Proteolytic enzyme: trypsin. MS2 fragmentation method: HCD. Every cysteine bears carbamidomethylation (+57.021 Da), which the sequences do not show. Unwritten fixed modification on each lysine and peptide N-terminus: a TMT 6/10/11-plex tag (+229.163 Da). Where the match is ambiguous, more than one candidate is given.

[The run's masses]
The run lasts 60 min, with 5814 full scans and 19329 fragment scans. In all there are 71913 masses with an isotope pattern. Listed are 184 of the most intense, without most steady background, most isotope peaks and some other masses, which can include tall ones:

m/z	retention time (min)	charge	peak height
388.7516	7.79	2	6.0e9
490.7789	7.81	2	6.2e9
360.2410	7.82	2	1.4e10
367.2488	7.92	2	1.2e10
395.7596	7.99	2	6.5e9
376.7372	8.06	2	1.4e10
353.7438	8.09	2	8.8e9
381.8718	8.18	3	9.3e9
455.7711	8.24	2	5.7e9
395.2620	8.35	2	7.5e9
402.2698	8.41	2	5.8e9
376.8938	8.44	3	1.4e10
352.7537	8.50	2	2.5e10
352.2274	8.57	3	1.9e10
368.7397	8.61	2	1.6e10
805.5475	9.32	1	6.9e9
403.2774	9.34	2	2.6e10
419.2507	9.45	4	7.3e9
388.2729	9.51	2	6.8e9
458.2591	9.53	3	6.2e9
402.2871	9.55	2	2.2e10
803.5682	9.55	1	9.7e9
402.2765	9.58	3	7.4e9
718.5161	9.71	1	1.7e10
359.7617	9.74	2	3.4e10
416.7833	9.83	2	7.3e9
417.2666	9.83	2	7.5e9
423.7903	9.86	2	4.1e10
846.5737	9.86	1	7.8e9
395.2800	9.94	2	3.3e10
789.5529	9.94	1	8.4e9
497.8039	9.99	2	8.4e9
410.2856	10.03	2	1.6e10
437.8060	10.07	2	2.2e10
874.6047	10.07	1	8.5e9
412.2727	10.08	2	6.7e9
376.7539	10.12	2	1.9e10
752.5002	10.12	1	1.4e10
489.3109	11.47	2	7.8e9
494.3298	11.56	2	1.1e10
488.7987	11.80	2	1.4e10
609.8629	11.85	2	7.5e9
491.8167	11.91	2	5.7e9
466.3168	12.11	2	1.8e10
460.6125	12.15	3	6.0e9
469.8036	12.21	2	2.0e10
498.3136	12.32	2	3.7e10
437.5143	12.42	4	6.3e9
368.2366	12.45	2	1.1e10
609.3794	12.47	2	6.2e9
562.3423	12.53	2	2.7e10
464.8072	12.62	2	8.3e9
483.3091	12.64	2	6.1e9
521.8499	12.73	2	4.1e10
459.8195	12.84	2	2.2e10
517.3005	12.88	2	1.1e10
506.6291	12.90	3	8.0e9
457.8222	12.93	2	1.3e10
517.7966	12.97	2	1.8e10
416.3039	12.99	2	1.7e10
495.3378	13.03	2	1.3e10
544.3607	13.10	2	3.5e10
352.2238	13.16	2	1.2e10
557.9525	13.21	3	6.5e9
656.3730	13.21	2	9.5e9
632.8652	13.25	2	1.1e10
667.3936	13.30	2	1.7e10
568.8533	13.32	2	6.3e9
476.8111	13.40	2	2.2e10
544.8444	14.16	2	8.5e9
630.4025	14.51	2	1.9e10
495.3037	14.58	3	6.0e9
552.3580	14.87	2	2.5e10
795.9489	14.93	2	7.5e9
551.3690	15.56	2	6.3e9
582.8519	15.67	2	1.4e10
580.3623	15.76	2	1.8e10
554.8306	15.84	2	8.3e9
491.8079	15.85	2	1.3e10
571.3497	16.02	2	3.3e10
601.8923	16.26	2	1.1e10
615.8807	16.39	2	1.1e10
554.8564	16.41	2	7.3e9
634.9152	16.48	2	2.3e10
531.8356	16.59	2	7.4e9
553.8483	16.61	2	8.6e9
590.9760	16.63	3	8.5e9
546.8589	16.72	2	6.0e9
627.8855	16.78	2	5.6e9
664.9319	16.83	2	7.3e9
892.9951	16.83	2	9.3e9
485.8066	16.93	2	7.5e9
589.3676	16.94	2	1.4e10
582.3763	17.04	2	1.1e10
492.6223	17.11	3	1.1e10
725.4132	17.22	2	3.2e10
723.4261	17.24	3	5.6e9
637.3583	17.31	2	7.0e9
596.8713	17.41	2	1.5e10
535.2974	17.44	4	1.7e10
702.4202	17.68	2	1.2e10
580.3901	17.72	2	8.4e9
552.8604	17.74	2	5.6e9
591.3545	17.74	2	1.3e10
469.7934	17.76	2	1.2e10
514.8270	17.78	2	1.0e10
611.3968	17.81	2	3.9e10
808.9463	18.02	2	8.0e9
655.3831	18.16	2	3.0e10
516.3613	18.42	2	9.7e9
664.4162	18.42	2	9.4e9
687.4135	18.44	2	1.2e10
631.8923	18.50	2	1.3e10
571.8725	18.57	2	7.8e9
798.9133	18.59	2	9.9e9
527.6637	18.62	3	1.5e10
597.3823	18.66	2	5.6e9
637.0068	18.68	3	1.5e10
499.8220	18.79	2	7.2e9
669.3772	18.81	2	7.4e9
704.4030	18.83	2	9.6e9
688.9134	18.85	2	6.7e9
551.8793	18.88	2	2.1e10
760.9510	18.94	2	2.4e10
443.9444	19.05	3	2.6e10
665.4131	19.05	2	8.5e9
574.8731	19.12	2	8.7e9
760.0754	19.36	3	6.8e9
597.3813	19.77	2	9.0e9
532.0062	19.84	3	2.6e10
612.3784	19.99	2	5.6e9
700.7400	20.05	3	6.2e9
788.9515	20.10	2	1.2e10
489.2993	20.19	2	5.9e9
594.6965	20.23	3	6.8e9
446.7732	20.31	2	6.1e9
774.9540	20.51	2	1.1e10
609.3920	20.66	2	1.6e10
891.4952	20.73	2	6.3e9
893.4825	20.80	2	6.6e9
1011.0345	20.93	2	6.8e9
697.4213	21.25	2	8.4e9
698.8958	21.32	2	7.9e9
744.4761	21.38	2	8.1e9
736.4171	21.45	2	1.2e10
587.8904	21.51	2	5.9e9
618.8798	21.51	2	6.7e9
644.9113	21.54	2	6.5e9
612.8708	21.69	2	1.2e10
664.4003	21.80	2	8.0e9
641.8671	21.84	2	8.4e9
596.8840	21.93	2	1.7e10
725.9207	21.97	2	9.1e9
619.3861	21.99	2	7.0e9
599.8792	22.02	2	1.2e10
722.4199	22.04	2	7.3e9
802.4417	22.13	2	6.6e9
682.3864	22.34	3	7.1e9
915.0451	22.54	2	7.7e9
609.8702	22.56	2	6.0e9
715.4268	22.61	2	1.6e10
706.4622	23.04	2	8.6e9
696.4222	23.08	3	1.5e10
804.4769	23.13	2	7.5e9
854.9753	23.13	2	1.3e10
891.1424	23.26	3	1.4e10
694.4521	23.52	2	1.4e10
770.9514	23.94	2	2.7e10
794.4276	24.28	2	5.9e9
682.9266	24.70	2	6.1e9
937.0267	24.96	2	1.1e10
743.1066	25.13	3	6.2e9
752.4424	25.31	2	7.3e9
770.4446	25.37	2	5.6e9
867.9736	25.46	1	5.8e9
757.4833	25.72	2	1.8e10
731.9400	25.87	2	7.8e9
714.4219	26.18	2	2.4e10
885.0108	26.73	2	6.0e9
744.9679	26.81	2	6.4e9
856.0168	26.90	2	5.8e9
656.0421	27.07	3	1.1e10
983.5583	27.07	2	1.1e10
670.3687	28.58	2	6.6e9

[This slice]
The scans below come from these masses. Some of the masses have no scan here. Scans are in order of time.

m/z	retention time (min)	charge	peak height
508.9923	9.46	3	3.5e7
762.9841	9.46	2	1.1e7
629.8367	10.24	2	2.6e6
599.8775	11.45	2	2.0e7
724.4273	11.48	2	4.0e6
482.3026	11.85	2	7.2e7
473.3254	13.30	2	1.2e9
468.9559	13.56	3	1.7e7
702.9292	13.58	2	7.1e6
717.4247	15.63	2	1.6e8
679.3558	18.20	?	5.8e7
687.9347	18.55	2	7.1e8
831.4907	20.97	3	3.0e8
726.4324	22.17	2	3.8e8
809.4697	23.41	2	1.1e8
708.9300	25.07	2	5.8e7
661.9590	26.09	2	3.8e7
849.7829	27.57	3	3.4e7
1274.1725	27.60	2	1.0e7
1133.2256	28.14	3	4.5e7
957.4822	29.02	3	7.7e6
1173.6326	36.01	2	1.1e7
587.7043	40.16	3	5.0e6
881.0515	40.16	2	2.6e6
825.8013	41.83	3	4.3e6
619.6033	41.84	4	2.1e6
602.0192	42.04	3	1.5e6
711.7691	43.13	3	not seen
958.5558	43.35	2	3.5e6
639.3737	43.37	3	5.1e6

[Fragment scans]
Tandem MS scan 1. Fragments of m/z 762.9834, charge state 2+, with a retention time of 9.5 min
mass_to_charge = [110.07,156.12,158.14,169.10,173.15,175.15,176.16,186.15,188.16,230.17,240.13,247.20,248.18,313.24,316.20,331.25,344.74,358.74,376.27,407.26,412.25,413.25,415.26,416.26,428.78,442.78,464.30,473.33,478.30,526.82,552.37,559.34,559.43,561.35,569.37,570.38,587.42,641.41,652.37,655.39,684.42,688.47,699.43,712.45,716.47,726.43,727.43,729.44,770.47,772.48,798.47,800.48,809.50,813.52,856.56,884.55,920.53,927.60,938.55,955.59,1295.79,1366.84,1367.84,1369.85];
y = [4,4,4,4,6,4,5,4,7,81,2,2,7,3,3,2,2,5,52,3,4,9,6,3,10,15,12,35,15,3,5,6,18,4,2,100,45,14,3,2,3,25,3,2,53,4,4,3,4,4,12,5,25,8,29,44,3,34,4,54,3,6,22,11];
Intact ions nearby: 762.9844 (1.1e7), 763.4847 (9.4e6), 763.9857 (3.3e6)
Proposed peptides:
* KEPAAPPK | 0.99
Assigned peaks: {"570.38": "y3", "230.17": "tag ion", "955.59": "b5", "716.47": "b2", "376.27": "y1", "587.42": "b1", "884.55": "b4", "473.33": "y2", "927.60": "a5", "856.56": "a4", "809.50": "y6", "688.47": "a2", "559.43": "a1", "478.30": "b5++", "442.78": "b4++", "641.41": "y4", "813.52": "b3", "552.37": "y3-H2O", "169.10": "internal-PA", "938.55": "y7", "920.53": "y7-H2O", "526.82": "b6++", "699.43": "b2-NH3", "240.13": "internal-PAA", "712.45": "y5"}

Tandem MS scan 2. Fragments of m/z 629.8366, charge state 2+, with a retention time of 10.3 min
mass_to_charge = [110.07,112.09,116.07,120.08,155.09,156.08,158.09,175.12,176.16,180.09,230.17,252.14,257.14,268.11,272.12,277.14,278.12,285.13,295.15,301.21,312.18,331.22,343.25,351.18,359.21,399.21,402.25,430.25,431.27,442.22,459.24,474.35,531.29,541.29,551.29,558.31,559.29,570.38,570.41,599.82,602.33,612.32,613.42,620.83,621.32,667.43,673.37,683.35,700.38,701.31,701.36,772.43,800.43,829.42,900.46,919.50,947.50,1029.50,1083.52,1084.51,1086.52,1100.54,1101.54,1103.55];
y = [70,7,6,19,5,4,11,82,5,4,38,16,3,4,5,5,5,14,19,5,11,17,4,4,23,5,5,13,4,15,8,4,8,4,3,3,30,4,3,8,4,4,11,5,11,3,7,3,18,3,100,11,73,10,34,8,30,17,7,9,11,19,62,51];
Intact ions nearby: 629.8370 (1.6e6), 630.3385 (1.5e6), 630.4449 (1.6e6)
Proposed peptides:
* EAEAAVFHR | 0.99
Assigned peaks: {"701.36": "b5", "175.12": "y1", "800.43": "b6", "110.07": "imm H", "230.17": "tag ion", "900.46": "y8", "947.50": "b7", "559.29": "b3", "359.21": "b1", "295.15": "y2-NH3", "120.08": "imm F", "700.38": "y6", "331.22": "a1", "442.22": "y3-NH3", "285.13": "internal-FH", "430.25": "b2", "772.43": "a6", "158.09": "y1-NH3", "312.18": "y2", "621.32": "p-NH3++", "829.42": "y7", "459.24": "y3", "919.50": "a7", "531.29": "a3", "112.09": "imm R-NH3", "673.37": "a5", "272.12": "internal-AEA", "620.83": "p-H2O++", "402.25": "a2", "612.32": "b4-H2O", "683.35": "b5-H2O", "257.14": "internal-FH-CO", "558.31": "y4"}

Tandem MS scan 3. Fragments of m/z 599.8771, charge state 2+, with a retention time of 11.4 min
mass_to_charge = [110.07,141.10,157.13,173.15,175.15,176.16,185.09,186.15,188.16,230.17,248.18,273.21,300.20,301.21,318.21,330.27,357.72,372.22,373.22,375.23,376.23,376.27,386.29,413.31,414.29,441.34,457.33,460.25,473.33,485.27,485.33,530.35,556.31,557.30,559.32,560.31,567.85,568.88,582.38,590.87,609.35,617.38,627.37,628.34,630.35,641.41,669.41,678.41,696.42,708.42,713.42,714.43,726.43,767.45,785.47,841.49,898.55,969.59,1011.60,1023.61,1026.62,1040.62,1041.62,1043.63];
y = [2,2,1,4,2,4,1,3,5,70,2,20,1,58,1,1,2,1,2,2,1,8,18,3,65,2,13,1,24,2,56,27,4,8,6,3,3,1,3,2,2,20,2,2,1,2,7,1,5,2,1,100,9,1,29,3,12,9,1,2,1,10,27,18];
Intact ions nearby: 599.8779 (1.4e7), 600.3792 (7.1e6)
Proposed peptides:
* ALAPSGPK | 0.99
Assigned peaks: {"714.43": "y5", "230.17": "tag ion", "414.29": "b2", "301.21": "b1", "485.33": "b3", "785.47": "y6", "530.35": "y3", "473.33": "y2", "273.21": "a1", "617.38": "y4", "386.29": "a2", "457.33": "a3", "898.55": "y7", "726.43": "b6", "376.27": "y1", "669.41": "b5", "696.42": "y5-H2O", "582.38": "b4", "357.72": "y5++", "641.41": "a5", "590.87": "p-H2O++", "708.42": "b6-H2O", "185.09": "internal-PS", "767.45": "y6-H2O"}

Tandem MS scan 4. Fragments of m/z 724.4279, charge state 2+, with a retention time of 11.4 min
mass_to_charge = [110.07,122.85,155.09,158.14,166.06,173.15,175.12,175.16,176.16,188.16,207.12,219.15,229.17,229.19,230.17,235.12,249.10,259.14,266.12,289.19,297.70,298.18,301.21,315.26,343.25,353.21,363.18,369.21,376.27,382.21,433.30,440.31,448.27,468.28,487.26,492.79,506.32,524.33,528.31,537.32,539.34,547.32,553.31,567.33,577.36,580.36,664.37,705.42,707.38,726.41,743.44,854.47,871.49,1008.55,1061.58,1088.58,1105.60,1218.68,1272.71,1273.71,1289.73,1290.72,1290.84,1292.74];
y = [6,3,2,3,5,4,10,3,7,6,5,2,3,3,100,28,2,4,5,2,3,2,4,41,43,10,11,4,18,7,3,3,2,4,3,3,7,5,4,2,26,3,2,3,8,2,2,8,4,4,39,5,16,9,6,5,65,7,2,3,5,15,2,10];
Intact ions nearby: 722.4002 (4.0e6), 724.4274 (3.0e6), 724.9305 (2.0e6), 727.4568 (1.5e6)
Proposed peptides:
* LPHQPVTAVTR | 0.99
Assigned peaks: {"230.17": "tag ion", "1105.60": "y10", "343.25": "b1", "315.26": "a1", "743.44": "y7", "235.12": "internal-PH", "871.49": "y8", "363.18": "internal-PHQ", "175.12": "y1", "1008.55": "y9", "705.42": "b4", "577.36": "b3", "110.07": "imm H", "266.12": "internal-HQ", "854.47": "y8-NH3", "1088.58": "y10-NH3", "207.12": "internal-PH-CO", "369.21": "internal-PVTA", "259.14": "y2-NH3", "726.41": "y7-NH3", "468.28": "internal-PVTAV", "528.31": "b8-H2O++", "492.79": "b7-H2O++", "547.32": "y5", "440.31": "b2", "553.31": "y10++", "298.18": "internal-PVT", "537.32": "b8++"}

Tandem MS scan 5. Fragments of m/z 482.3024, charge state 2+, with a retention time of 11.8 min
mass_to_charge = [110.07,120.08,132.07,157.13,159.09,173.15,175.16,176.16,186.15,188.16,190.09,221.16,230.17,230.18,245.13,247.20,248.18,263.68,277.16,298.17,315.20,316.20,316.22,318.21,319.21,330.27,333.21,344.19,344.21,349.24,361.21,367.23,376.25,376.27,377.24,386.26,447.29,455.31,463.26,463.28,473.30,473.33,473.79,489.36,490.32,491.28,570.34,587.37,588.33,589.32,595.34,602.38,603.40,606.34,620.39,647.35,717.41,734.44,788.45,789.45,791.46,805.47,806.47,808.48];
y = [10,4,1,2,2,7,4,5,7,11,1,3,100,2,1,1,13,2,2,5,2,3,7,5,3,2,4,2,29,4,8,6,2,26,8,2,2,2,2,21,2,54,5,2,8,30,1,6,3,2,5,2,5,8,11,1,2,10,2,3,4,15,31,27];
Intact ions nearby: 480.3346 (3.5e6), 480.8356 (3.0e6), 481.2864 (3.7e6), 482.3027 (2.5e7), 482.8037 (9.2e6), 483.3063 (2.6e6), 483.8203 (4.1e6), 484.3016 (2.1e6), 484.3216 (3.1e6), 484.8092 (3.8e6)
Proposed peptides: no peptide assigned

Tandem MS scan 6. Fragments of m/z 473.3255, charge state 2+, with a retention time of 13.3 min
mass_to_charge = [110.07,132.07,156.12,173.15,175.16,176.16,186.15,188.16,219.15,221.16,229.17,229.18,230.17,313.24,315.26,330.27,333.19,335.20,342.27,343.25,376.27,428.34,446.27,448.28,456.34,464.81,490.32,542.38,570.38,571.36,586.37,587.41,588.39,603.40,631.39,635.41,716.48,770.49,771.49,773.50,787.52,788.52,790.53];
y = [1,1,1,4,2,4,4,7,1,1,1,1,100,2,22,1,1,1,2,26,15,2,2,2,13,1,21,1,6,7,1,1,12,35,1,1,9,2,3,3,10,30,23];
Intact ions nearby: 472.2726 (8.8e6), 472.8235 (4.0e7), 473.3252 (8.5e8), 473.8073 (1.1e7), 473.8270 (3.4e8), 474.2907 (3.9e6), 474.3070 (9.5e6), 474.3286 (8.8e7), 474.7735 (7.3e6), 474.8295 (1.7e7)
Proposed peptides: no peptide assigned

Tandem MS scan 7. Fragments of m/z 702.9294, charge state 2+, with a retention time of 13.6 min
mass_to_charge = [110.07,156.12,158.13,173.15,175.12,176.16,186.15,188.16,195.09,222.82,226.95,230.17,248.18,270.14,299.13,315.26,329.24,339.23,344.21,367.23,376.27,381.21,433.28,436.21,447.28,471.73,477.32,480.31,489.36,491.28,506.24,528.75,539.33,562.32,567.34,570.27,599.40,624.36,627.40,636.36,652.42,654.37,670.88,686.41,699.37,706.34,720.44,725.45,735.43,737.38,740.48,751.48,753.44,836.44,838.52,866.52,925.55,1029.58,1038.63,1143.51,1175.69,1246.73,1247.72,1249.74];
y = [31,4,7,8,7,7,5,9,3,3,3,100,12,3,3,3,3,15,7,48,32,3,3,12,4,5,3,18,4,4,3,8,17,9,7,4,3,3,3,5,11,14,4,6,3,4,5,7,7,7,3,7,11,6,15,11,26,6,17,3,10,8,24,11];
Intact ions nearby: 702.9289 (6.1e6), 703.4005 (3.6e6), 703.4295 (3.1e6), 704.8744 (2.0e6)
Proposed peptides:
* HISSVLYK | 0.99
Assigned peaks: {"230.17": "tag ion", "367.23": "b1", "376.27": "y1", "110.07": "imm H", "925.55": "y6", "480.31": "b2", "1038.63": "y7", "539.33": "y2", "838.52": "y5", "339.23": "a1", "654.37": "b4", "652.42": "y3", "753.44": "b5", "866.52": "b6", "735.43": "b5-H2O", "751.48": "y4", "725.45": "a5", "567.34": "b3", "1029.58": "b7", "636.36": "b4-H2O"}

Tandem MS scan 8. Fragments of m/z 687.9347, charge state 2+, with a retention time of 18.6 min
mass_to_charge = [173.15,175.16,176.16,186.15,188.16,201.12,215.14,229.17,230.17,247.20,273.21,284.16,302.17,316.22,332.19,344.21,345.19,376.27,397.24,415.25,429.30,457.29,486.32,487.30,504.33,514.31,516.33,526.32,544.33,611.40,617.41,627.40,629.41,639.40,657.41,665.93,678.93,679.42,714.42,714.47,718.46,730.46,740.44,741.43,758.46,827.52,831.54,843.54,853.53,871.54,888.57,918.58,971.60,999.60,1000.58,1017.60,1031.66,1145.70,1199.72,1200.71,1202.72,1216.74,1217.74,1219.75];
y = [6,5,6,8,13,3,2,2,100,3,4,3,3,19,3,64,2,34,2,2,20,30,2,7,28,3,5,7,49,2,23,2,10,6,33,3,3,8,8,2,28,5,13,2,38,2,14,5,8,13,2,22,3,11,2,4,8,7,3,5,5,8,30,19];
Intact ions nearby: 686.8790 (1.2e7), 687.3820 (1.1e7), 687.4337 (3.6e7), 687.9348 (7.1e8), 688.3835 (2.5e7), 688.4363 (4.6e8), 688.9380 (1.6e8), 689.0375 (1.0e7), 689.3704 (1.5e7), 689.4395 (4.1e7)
Proposed peptides:
* NLSLTLQK | 0.99
Assigned peaks: {"230.17": "tag ion", "344.21": "b1", "544.33": "b3", "758.46": "b5", "376.27": "y1", "657.41": "b4", "457.29": "b2", "504.33": "y2", "718.46": "y4", "617.41": "y3", "918.58": "y6", "429.30": "a2", "316.22": "a1", "831.54": "y5", "871.54": "b6", "740.44": "b5-H2O", "999.60": "b7", "629.41": "a4", "1031.66": "y7", "853.53": "b6-H2O", "679.42": "p-NH3++", "526.32": "b3-H2O", "487.30": "y2-NH3", "639.40": "b4-H2O", "730.46": "a5", "516.33": "y7++", "843.54": "a6", "678.93": "p-H2O++", "201.12": "internal-LS", "302.17": "internal-SLT", "971.60": "a7", "284.16": "internal-SLT-H2O", "215.14": "internal-LT", "741.43": "b5-NH3", "486.32": "y2-H2O", "415.25": "internal-LSLT"}

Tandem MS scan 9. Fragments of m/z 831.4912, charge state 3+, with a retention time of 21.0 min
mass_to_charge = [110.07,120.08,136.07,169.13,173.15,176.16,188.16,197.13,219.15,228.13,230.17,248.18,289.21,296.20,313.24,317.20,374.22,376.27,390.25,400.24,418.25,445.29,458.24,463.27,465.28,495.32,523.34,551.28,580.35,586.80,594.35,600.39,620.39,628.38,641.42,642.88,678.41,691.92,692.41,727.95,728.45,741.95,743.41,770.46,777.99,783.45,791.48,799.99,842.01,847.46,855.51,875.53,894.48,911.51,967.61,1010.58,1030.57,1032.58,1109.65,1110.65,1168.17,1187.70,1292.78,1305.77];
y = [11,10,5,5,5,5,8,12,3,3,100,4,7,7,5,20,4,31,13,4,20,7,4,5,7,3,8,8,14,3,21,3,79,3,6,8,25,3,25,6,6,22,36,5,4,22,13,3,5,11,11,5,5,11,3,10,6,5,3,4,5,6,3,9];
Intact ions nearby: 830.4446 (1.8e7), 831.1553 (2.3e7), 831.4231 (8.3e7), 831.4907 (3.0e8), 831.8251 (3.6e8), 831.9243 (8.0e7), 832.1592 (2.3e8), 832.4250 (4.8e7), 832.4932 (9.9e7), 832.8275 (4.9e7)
Proposed peptides:
* STPLDSKPVVVQYPFK | 0.99
Assigned peaks: {"230.17": "tag ion", "620.39": "y3", "743.41": "b5", "376.27": "y1", "692.41": "b9++", "741.95": "b10++", "783.45": "y4", "594.35": "b7++", "418.25": "b2", "317.20": "b1", "390.25": "a2", "791.48": "b11++", "197.13": "internal-PV", "855.51": "b12++", "911.51": "y5", "120.08": "imm F", "1010.58": "y6", "1305.77": "y9", "642.88": "b8++", "523.34": "y2", "445.29": "internal-SK", "289.21": "a1", "296.20": "internal-PVV", "641.42": "internal-SKPV", "1187.70": "b7", "875.53": "y11++", "169.13": "internal-PV-CO", "894.48": "y5-NH3", "136.07": "imm Y", "770.46": "internal-PLDSK", "400.24": "b2-H2O", "1110.65": "y7 isotope", "628.38": "b4", "1109.65": "y7", "600.39": "a4", "228.13": "internal-VQ"}

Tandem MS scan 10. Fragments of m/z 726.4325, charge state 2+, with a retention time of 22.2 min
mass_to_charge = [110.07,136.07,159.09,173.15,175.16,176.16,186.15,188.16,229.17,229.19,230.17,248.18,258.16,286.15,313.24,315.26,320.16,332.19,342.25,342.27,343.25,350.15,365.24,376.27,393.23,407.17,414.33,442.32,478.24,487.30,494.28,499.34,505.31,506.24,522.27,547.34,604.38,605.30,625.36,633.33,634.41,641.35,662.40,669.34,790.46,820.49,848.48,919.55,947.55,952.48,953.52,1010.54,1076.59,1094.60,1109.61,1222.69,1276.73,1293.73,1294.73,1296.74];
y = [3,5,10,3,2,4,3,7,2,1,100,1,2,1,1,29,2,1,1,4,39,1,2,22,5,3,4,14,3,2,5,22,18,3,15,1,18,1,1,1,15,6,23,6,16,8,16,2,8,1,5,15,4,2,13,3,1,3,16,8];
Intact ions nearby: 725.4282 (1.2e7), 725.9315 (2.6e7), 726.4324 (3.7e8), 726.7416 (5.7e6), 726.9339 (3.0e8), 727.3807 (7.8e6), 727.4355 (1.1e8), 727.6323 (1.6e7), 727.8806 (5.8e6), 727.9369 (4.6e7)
Proposed peptides:
* IVGYWVEK | 0.99
Assigned peaks: {"230.17": "tag ion", "343.25": "b1", "315.26": "a1", "662.40": "b4", "499.34": "b3", "376.27": "y1", "604.38": "y3", "505.31": "y2", "790.46": "y4", "848.48": "b5", "634.41": "a4", "1010.54": "y6", "442.32": "b2", "1109.61": "y7", "159.09": "imm W", "820.49": "a5", "947.55": "b6", "953.52": "y5", "136.07": "imm Y", "1076.59": "b7", "414.33": "a2", "506.24": "internal-VGYW", "407.17": "internal-GYW", "487.30": "y2-H2O", "320.16": "internal-VGY", "919.55": "a6", "258.16": "internal-WV-CO", "350.15": "internal-YW", "286.15": "internal-WV"}

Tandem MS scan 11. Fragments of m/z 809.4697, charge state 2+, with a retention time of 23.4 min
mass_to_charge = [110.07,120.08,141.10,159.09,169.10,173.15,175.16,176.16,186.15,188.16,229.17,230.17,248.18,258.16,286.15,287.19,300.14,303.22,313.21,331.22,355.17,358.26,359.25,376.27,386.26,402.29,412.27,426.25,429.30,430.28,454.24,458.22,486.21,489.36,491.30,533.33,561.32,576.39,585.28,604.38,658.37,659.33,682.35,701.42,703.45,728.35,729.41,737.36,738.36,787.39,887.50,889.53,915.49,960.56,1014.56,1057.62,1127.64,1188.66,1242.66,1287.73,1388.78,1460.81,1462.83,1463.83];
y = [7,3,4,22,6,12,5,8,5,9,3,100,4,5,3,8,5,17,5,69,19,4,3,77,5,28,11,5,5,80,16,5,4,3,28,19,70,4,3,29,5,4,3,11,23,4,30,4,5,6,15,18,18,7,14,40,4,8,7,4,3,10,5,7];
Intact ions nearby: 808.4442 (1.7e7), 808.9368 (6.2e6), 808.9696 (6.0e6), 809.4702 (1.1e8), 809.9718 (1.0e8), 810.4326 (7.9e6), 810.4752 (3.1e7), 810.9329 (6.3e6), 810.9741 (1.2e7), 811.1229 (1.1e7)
Proposed peptides:
* TVMPAWVIDK | 0.99
Assigned peaks: {"230.17": "tag ion", "430.28": "b2", "376.27": "y1", "561.32": "b3", "331.22": "b1", "1057.62": "y7", "729.41": "b5", "604.38": "y3", "491.30": "y2", "402.29": "a2", "703.45": "y4", "159.09": "imm W", "355.17": "internal-PAW", "533.33": "a3", "915.49": "b6", "889.53": "y5", "303.22": "a1", "454.24": "internal-PAWV", "887.50": "a6", "1014.56": "b7", "701.42": "a5", "412.27": "b2-H2O", "1188.66": "y8", "960.56": "y6", "1242.66": "b9", "169.10": "internal-PA", "258.16": "internal-WV-CO", "658.37": "b4", "300.14": "internal-MPA", "141.10": "internal-PA-CO", "1127.64": "b8", "486.21": "internal-MPAW", "358.26": "y1-H2O", "1287.73": "y9", "682.35": "internal-PAWVID", "286.15": "internal-WV", "359.25": "y1-NH3"}

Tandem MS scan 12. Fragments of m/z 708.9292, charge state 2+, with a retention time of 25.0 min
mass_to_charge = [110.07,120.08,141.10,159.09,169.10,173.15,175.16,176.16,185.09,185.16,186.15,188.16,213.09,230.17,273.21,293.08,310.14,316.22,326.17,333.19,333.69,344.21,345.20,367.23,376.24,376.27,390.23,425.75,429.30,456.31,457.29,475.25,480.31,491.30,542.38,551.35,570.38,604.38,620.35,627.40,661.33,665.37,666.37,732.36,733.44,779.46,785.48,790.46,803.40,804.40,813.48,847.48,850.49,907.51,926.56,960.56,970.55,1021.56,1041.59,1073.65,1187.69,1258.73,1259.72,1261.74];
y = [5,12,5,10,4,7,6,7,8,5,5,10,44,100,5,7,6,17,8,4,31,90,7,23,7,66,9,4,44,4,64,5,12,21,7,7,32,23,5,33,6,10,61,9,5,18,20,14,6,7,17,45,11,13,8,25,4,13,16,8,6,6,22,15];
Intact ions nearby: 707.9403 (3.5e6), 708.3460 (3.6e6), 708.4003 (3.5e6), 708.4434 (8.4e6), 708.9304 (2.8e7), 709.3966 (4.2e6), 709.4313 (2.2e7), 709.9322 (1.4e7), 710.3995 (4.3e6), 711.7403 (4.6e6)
Proposed peptides:
* NIIGWLDK | 0.99
Assigned peaks: {"230.17": "tag ion", "344.21": "b1", "376.27": "y1", "457.29": "b2", "847.48": "y5", "429.30": "a2", "627.40": "b4", "570.38": "b3", "960.56": "y6", "604.38": "y3", "491.30": "y2", "785.48": "a5", "813.48": "b5", "316.22": "a1", "1041.59": "b7", "790.46": "y4", "159.09": "imm W", "1073.65": "y7", "926.56": "b6", "542.38": "a3"}

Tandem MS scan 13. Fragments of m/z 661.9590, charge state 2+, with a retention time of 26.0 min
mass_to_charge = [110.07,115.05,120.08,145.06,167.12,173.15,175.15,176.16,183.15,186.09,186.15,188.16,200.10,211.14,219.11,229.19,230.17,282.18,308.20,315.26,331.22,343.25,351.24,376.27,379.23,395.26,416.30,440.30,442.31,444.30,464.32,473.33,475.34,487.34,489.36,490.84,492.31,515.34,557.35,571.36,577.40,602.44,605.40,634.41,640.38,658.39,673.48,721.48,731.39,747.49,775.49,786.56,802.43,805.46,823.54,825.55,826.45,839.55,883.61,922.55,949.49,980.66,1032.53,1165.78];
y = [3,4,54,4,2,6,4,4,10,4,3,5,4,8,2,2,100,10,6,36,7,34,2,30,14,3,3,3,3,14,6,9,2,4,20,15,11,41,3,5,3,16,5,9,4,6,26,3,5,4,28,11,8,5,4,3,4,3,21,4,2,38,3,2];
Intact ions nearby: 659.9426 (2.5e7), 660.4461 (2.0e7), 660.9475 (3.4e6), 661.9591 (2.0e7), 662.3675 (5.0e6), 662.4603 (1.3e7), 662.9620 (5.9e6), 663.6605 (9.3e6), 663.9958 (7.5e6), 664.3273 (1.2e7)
Proposed peptides:
* LPPLALLK | 0.99
Assigned peaks: {"230.17": "tag ion", "980.66": "y7", "315.26": "a1", "343.25": "b1", "376.27": "y1", "673.48": "y4", "883.61": "y6", "489.36": "y2", "602.44": "y3", "490.84": "y7++", "379.23": "internal-PPLA", "786.56": "y5", "492.31": "internal-PPLAL", "282.18": "internal-PLA", "308.20": "internal-PPL", "605.40": "internal-PPLALL", "440.30": "b2", "395.26": "internal-PLAL", "442.31": "y6++", "721.48": "b5"}

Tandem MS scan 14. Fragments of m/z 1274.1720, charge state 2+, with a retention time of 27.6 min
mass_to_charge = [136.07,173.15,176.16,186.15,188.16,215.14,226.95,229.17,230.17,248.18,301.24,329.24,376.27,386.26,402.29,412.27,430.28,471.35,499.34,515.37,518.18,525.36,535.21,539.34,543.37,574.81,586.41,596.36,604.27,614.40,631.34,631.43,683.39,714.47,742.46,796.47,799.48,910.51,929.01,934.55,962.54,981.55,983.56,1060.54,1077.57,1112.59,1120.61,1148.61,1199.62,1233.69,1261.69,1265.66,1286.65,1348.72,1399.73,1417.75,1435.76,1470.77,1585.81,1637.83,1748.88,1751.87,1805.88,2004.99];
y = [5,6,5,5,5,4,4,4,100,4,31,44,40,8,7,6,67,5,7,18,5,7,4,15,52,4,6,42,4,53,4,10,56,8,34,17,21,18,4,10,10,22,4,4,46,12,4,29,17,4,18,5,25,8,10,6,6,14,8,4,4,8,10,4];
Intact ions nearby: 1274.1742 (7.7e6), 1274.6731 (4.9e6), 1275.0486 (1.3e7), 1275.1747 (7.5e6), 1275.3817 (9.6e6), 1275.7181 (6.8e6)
Proposed peptides:
* VTIAQGYDALSSMANISGYK | 0.99
Assigned peaks: {"230.17": "tag ion", "430.28": "b2", "683.39": "y4", "614.40": "b4", "543.37": "b3", "1077.57": "b8", "329.24": "b1", "596.36": "y3", "376.27": "y1", "742.46": "b5", "301.24": "a1", "1148.61": "b9", "1286.65": "y10", "981.55": "y7", "799.48": "b6", "910.51": "y6", "515.37": "a3", "1261.69": "b10", "1199.62": "y9", "796.47": "y5", "539.34": "y2", "1470.77": "y12", "1112.59": "y8", "1805.88": "y15", "962.54": "b7", "1399.73": "y11", "934.55": "a7", "714.47": "a5", "1751.87": "b15", "1585.81": "y13", "1348.72": "b11", "402.29": "a2", "525.36": "b3-H2O", "1417.75": "b12-H2O", "586.41": "a4", "412.27": "b2-H2O", "1435.76": "b12", "1265.66": "p-NH3++", "136.07": "imm Y", "1060.54": "b8-NH3", "1120.61": "a9", "215.14": "internal-TI", "1233.69": "a10", "1637.83": "b14", "1748.88": "y14", "2004.99": "y17"}

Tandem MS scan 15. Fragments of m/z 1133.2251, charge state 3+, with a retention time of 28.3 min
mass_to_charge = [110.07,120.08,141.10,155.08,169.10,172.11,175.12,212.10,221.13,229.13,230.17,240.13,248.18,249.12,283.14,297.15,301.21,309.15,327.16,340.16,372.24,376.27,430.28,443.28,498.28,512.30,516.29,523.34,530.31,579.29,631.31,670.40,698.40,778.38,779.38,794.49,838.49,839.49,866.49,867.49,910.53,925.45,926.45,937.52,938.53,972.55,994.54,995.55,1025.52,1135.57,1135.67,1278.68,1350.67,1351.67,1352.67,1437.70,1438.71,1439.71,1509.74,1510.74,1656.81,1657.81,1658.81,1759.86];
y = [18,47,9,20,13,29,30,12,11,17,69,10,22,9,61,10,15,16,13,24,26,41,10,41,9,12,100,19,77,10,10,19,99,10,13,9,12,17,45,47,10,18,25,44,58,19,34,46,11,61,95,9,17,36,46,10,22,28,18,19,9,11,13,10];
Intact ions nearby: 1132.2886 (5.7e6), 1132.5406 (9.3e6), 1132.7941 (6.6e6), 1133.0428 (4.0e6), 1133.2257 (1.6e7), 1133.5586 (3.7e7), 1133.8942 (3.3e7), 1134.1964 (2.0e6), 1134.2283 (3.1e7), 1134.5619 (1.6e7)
Proposed peptides:
* AAASPAPAAGPGQMSFTFASPTQVFFDGANVR | 0.90
Assigned peaks: {"516.29": "y5", "698.40": "b6", "530.31": "b4", "230.17": "tag ion", "283.14": "internal-PGQ", "120.08": "imm F", "867.49": "b8 isotope", "866.49": "b8", "937.52": "b9", "443.28": "b3", "994.54": "b10", "175.12": "y1", "372.24": "b2", "340.16": "internal-GPGQ", "670.40": "a6", "925.45": "y8", "1350.67": "y12", "309.15": "internal-PTQ-H2O", "301.21": "b1", "327.16": "internal-PTQ", "838.49": "a8", "212.10": "internal-GPG", "512.30": "b4-H2O", "240.13": "internal-APA", "297.15": "internal-PAAG", "631.31": "y6", "778.38": "y7", "1437.70": "y13"}

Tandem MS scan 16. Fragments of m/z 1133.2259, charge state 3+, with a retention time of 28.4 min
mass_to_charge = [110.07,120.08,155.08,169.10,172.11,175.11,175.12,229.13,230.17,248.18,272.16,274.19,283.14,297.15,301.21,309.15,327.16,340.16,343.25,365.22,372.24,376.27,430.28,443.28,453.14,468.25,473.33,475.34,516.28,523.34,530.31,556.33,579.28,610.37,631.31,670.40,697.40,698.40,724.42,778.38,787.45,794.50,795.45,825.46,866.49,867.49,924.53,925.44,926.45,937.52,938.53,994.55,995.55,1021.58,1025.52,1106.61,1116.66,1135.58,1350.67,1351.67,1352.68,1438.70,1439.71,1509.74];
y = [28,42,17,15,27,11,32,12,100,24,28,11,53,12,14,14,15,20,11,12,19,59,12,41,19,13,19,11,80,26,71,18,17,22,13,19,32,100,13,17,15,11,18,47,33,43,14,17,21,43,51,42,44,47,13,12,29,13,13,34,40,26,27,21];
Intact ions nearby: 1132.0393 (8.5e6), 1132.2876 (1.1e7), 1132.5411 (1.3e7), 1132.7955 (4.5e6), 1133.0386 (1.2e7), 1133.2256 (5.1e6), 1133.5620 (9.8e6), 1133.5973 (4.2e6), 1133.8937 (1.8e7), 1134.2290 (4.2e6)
Same precursor as scan 15 and at about the same time. Recurring here: scan 15's b9, b10, y1, y5, y6, y7, y8 and y12.
Proposed peptides:
* AAASPAPAAGPGQMSFTFASPTQVFFDGANVR | 0.99
Assigned peaks: {"230.17": "tag ion", "698.40": "b6", "516.28": "y5", "530.31": "b4", "283.14": "internal-PGQ", "938.53": "b9 isotope", "995.55": "b10 isotope", "937.52": "b9", "994.55": "b10", "120.08": "imm F", "443.28": "b3", "866.49": "b8", "175.12": "y1", "340.16": "internal-GPGQ", "372.24": "b2", "670.40": "a6", "795.45": "b7", "778.38": "y7", "925.44": "y8", "327.16": "internal-PTQ", "301.21": "b1", "309.15": "internal-PTQ-H2O", "1350.67": "y12", "631.31": "y6", "297.15": "internal-PAAG", "274.19": "y2"}

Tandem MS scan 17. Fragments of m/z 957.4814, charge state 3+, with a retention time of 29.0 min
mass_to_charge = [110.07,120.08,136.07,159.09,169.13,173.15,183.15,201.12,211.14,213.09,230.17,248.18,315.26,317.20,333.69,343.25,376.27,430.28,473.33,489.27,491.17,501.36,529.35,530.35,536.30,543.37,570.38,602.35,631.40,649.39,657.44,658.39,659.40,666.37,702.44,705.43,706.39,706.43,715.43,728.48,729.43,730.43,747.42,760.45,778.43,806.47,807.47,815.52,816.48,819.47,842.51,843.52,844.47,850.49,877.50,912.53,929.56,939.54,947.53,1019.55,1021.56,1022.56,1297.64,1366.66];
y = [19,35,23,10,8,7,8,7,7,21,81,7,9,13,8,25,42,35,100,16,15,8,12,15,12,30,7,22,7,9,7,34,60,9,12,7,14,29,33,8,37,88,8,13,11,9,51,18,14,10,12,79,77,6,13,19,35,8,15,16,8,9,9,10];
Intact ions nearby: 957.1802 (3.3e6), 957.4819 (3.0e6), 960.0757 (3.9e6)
Proposed peptides:
* SLIYTPDYDSFSLDTYTWPK | 0.99
Assigned peaks: {"473.33": "y2", "230.17": "tag ion", "659.40": "y3", "807.47": "b5", "376.27": "y1", "430.28": "b2", "120.08": "imm F", "543.37": "b3", "706.43": "b4", "136.07": "imm Y", "1019.55": "b7", "491.17": "internal-PDYD", "317.20": "b1", "760.45": "y4", "159.09": "imm W", "1366.66": "b10-H2O", "1297.64": "b9"}

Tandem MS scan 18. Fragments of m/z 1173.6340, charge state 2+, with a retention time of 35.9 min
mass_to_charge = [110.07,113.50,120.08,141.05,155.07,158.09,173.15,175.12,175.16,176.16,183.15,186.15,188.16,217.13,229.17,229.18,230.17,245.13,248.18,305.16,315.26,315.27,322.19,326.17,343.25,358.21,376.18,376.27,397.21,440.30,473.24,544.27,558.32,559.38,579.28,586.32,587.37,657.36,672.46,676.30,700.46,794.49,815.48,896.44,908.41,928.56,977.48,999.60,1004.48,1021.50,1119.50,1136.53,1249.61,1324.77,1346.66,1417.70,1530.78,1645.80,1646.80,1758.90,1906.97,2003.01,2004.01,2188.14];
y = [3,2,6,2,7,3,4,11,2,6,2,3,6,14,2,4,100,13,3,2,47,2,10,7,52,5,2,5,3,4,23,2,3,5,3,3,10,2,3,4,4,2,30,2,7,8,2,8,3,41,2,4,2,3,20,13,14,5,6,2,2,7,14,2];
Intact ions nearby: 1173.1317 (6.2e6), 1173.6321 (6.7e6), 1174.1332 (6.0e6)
Proposed peptides:
* LPFLDIAPLDIGGTNQEFR picked at isotope +1 | 0.99
Assigned peaks: {"230.17": "tag ion", "343.25": "b1", "315.26": "a1", "1021.50": "y9", "815.48": "b5", "473.24": "internal-PFLD", "1346.66": "y12", "217.13": "internal-PF-CO", "1530.78": "y14", "2004.01": "y18 isotope", "245.13": "internal-PF", "1417.70": "y13", "175.12": "y1", "587.37": "b3", "322.19": "y2", "928.56": "b6", "999.60": "b7", "326.17": "internal-PLD", "908.41": "y8", "2003.01": "y18", "120.08": "imm F", "1646.80": "y15 isotope", "559.38": "a3", "1645.80": "y15", "358.21": "internal-PFL", "440.30": "b2", "1136.53": "y10", "676.30": "y5-NH3", "700.46": "b4", "586.32": "internal-PFLDI", "1004.48": "y9-NH3", "579.28": "y4", "1324.77": "b10", "672.46": "a4", "397.21": "internal-DIAP", "158.09": "y1-NH3", "376.18": "internal-FLD", "1119.50": "y10-NH3", "657.36": "internal-PFLDIA", "1758.90": "y16", "305.16": "y2-NH3", "1249.61": "y11"}

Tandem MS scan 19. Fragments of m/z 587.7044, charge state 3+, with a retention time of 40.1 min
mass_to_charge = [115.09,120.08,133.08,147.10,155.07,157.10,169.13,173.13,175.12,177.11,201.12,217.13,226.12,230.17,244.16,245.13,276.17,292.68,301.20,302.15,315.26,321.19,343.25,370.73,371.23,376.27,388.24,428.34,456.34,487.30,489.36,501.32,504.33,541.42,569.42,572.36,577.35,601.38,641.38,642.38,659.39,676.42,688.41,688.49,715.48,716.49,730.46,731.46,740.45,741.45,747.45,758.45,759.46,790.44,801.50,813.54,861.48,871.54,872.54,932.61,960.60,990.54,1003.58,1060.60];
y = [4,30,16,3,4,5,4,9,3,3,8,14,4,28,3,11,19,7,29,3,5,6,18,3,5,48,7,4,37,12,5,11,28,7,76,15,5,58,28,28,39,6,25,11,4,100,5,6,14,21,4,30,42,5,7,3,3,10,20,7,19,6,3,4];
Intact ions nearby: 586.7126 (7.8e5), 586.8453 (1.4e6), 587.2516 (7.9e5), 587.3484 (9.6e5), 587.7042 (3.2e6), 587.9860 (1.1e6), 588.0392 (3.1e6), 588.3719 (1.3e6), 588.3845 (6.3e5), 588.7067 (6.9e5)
Proposed peptides:
* LLLFPFLSPQK | 0.99
Assigned peaks: {"716.49": "b4", "569.42": "b3", "601.38": "y3", "376.27": "y1", "456.34": "b2", "120.08": "imm F", "301.20": "y3++", "230.17": "tag ion", "504.33": "y2", "688.41": "y4", "960.60": "b6", "343.25": "b1", "217.13": "internal-FP-CO", "487.30": "y2-NH3", "688.49": "a4", "245.13": "internal-FP", "173.13": "internal-LS-CO", "201.12": "internal-LS", "932.61": "a6", "801.50": "y5", "541.42": "a3", "292.68": "y3-NH3++", "315.26": "a1", "428.34": "a2", "226.12": "internal-PQ", "244.16": "y2-NH3++", "813.54": "b5"}

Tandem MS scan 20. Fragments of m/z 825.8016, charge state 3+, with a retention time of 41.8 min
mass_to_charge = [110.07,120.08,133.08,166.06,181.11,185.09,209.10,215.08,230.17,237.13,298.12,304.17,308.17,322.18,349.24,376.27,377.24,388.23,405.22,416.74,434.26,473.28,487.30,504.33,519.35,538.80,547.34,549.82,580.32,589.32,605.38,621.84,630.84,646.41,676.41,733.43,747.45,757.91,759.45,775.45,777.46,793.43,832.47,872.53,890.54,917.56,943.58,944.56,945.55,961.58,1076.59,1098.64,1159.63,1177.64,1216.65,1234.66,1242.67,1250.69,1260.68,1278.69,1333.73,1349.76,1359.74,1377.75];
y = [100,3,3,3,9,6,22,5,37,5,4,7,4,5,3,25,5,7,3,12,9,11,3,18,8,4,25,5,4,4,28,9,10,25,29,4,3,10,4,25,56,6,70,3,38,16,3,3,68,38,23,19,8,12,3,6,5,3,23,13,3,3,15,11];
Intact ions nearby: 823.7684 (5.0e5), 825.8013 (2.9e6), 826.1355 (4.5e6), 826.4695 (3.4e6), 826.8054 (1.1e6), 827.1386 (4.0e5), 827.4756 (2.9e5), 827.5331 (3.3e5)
Proposed peptides:
* FGIVEGLMTTVHAITATQK | 0.99
Assigned peaks: {"110.07": "imm H", "832.47": "b6", "945.55": "b7", "777.46": "y5", "890.54": "y6", "961.58": "y7", "230.17": "tag ion", "676.41": "y4", "605.38": "y3", "646.41": "b4", "547.34": "b3", "376.27": "y1", "775.45": "b5", "1076.59": "b8", "1260.68": "b10-H2O", "209.10": "internal-HA", "1098.64": "y8", "504.33": "y2", "917.56": "a7", "1359.74": "b11-H2O", "1278.69": "b10", "1177.64": "b9", "1377.75": "b11", "757.91": "b12++", "434.26": "b2", "181.11": "internal-HA-CO", "519.35": "a3", "1159.63": "b9-H2O", "793.43": "b13++", "377.24": "b1", "237.13": "internal-VH", "549.82": "y8++", "322.18": "internal-HAI", "308.17": "internal-VHA", "759.45": "y5-H2O", "1250.69": "a10", "349.24": "a1", "747.45": "a5", "120.08": "imm F", "1349.76": "a11", "872.53": "y6-H2O", "943.58": "y7-H2O", "487.30": "y2-NH3", "944.56": "y7-NH3"}

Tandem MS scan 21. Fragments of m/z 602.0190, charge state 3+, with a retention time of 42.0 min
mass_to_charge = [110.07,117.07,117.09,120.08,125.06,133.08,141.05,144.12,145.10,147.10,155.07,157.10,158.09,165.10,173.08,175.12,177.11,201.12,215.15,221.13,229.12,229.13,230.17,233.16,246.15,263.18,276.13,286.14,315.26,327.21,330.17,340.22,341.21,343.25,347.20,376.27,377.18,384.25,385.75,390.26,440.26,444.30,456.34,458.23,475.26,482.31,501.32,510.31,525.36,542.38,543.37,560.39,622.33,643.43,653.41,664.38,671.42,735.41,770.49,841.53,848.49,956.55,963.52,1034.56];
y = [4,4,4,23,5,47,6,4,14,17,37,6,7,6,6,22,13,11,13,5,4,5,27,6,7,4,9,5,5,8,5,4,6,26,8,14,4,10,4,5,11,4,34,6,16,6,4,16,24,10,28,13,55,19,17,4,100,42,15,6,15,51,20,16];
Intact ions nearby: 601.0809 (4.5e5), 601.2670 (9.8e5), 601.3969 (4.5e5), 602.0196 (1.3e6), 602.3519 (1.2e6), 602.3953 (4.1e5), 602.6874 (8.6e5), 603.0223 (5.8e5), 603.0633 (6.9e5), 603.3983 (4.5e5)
Proposed peptides:
* LLSQVADILFQTAR | 0.99
Assigned peaks: {"671.42": "b4", "622.33": "y5", "956.55": "b7", "735.41": "y6", "456.34": "b2", "543.37": "b3", "230.17": "tag ion", "343.25": "b1", "525.36": "b3-H2O", "120.08": "imm F", "175.12": "y1", "963.52": "y8", "643.43": "a4", "653.41": "b4-H2O", "475.26": "y4", "1034.56": "y9", "770.49": "b5", "848.49": "y7", "201.12": "internal-LS", "276.13": "internal-FQ", "347.20": "y3", "158.09": "y1-NH3", "246.15": "y2", "841.53": "b6", "165.10": "y3-H2O++", "458.23": "y4-NH3", "229.13": "y2-NH3", "315.26": "a1", "330.17": "y3-NH3", "286.14": "internal-VAD", "229.12": "internal-DI", "377.18": "internal-FQT"}

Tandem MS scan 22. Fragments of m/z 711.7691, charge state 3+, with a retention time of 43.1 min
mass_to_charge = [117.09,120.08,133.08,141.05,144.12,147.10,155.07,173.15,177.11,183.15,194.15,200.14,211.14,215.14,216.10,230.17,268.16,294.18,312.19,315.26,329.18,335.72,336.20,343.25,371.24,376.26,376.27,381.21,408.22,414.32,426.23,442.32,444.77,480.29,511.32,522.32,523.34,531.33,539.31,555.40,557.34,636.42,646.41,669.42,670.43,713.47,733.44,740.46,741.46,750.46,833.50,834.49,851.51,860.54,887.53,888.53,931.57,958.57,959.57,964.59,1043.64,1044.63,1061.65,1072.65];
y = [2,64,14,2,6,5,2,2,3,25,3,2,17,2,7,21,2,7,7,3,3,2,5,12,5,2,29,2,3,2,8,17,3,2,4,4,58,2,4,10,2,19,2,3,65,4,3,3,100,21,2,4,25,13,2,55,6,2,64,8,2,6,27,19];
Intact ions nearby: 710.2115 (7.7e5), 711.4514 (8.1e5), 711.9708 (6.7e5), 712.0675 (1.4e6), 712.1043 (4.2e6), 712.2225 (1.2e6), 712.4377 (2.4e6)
Proposed peptides:
* LVLDAFALPLTNLFK | 0.99
Assigned peaks: {"741.46": "b5", "670.43": "b4", "120.08": "imm F", "959.57": "b7", "523.34": "y2", "888.53": "b6", "376.27": "y1", "1061.65": "y7", "183.15": "internal-LP-CO", "851.51": "y5", "750.46": "y4", "230.17": "tag ion", "1072.65": "b8", "636.42": "y3", "442.32": "b2", "211.14": "internal-LP", "860.54": "a6", "343.25": "b1", "555.40": "b3", "964.59": "y6", "426.23": "internal-PLTN", "216.10": "internal-TN", "312.19": "internal-PLT", "294.18": "internal-PLT-H2O", "931.57": "a7", "1044.63": "y7-NH3", "834.49": "y5-NH3", "713.47": "a5", "539.31": "internal-PLTNL", "522.32": "y7-H2O++", "329.18": "internal-LTN", "733.44": "y4-NH3", "315.26": "a1", "531.33": "y7++", "215.14": "internal-LT", "1043.64": "y7-H2O", "414.32": "a2", "833.50": "y5-H2O"}

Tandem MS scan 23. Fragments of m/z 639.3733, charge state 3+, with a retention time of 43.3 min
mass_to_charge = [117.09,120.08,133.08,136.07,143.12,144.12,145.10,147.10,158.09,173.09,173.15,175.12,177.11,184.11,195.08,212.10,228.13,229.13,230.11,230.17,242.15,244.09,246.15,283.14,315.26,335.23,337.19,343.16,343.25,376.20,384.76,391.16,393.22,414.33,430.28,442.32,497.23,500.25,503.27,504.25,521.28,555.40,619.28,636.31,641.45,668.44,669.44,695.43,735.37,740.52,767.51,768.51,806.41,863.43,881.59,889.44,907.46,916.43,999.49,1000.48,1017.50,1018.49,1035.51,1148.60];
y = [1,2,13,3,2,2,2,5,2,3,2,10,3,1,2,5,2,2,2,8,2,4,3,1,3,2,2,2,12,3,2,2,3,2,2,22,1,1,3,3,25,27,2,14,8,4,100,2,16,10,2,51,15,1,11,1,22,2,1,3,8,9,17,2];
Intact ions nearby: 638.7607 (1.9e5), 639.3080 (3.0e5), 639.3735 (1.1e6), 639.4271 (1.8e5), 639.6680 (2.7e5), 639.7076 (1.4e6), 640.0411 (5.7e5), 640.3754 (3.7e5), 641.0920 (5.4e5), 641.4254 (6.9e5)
Proposed peptides:
* IVLNVIQTAVDQFAR | 0.99
Assigned peaks: {"669.44": "b4", "768.51": "b5", "555.40": "b3", "521.28": "y4", "907.46": "y8", "442.32": "b2", "1035.51": "y9", "735.37": "y6", "806.41": "y7", "636.31": "y5", "343.25": "b1", "881.59": "b6", "175.12": "y1", "740.52": "a5", "1018.49": "y9-NH3", "641.45": "a4", "230.17": "tag ion", "1017.50": "y9-H2O", "212.10": "internal-QT-H2O", "244.09": "internal-DQ", "504.25": "y4-NH3", "315.26": "a1", "393.22": "y3", "376.20": "y3-NH3", "503.27": "y4-H2O", "173.09": "internal-TA", "246.15": "y2", "242.15": "internal-IQ", "1148.60": "y10", "343.16": "internal-VDQ", "120.08": "imm F", "230.11": "internal-QT", "414.33": "a2", "229.13": "y2-NH3", "145.10": "internal-TA-CO", "158.09": "y1-NH3", "619.28": "y5-NH3", "391.16": "internal-DQF", "228.13": "internal-LN", "889.44": "y8-H2O"}

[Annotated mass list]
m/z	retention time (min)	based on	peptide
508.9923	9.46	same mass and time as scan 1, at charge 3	KEPAAPPK
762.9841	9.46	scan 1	KEPAAPPK
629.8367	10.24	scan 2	EAEAAVFHR
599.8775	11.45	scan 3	ALAPSGPK
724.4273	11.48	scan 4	LPHQPVTAVTR
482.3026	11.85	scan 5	no label
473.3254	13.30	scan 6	no label
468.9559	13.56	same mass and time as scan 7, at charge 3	HISSVLYK
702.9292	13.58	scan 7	HISSVLYK
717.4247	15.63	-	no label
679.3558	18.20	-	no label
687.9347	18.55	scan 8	NLSLTLQK
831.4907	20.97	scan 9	STPLDSKPVVVQYPFK
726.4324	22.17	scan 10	IVGYWVEK
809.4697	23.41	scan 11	TVMPAWVIDK
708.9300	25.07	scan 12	NIIGWLDK
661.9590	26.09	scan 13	LPPLALLK
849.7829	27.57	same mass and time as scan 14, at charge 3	VTIAQGYDALSSMANISGYK
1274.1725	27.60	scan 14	VTIAQGYDALSSMANISGYK
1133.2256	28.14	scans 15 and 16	AAASPAPAAGPGQMSFTFASPTQVFFDGANVR
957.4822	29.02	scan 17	SLIYTPDYDSFSLDTYTWPK
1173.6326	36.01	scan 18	LPFLDIAPLDIGGTNQEFR picked at isotope +1
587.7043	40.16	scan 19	LLLFPFLSPQK
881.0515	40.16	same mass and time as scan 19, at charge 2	LLLFPFLSPQK
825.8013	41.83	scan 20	FGIVEGLMTTVHAITATQK
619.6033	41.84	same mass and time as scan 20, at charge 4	FGIVEGLMTTVHAITATQK
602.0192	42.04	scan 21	LLSQVADILFQTAR
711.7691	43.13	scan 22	LVLDAFALPLTNLFK
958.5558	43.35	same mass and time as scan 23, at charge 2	IVLNVIQTAVDQFAR
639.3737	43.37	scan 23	IVLNVIQTAVDQFAR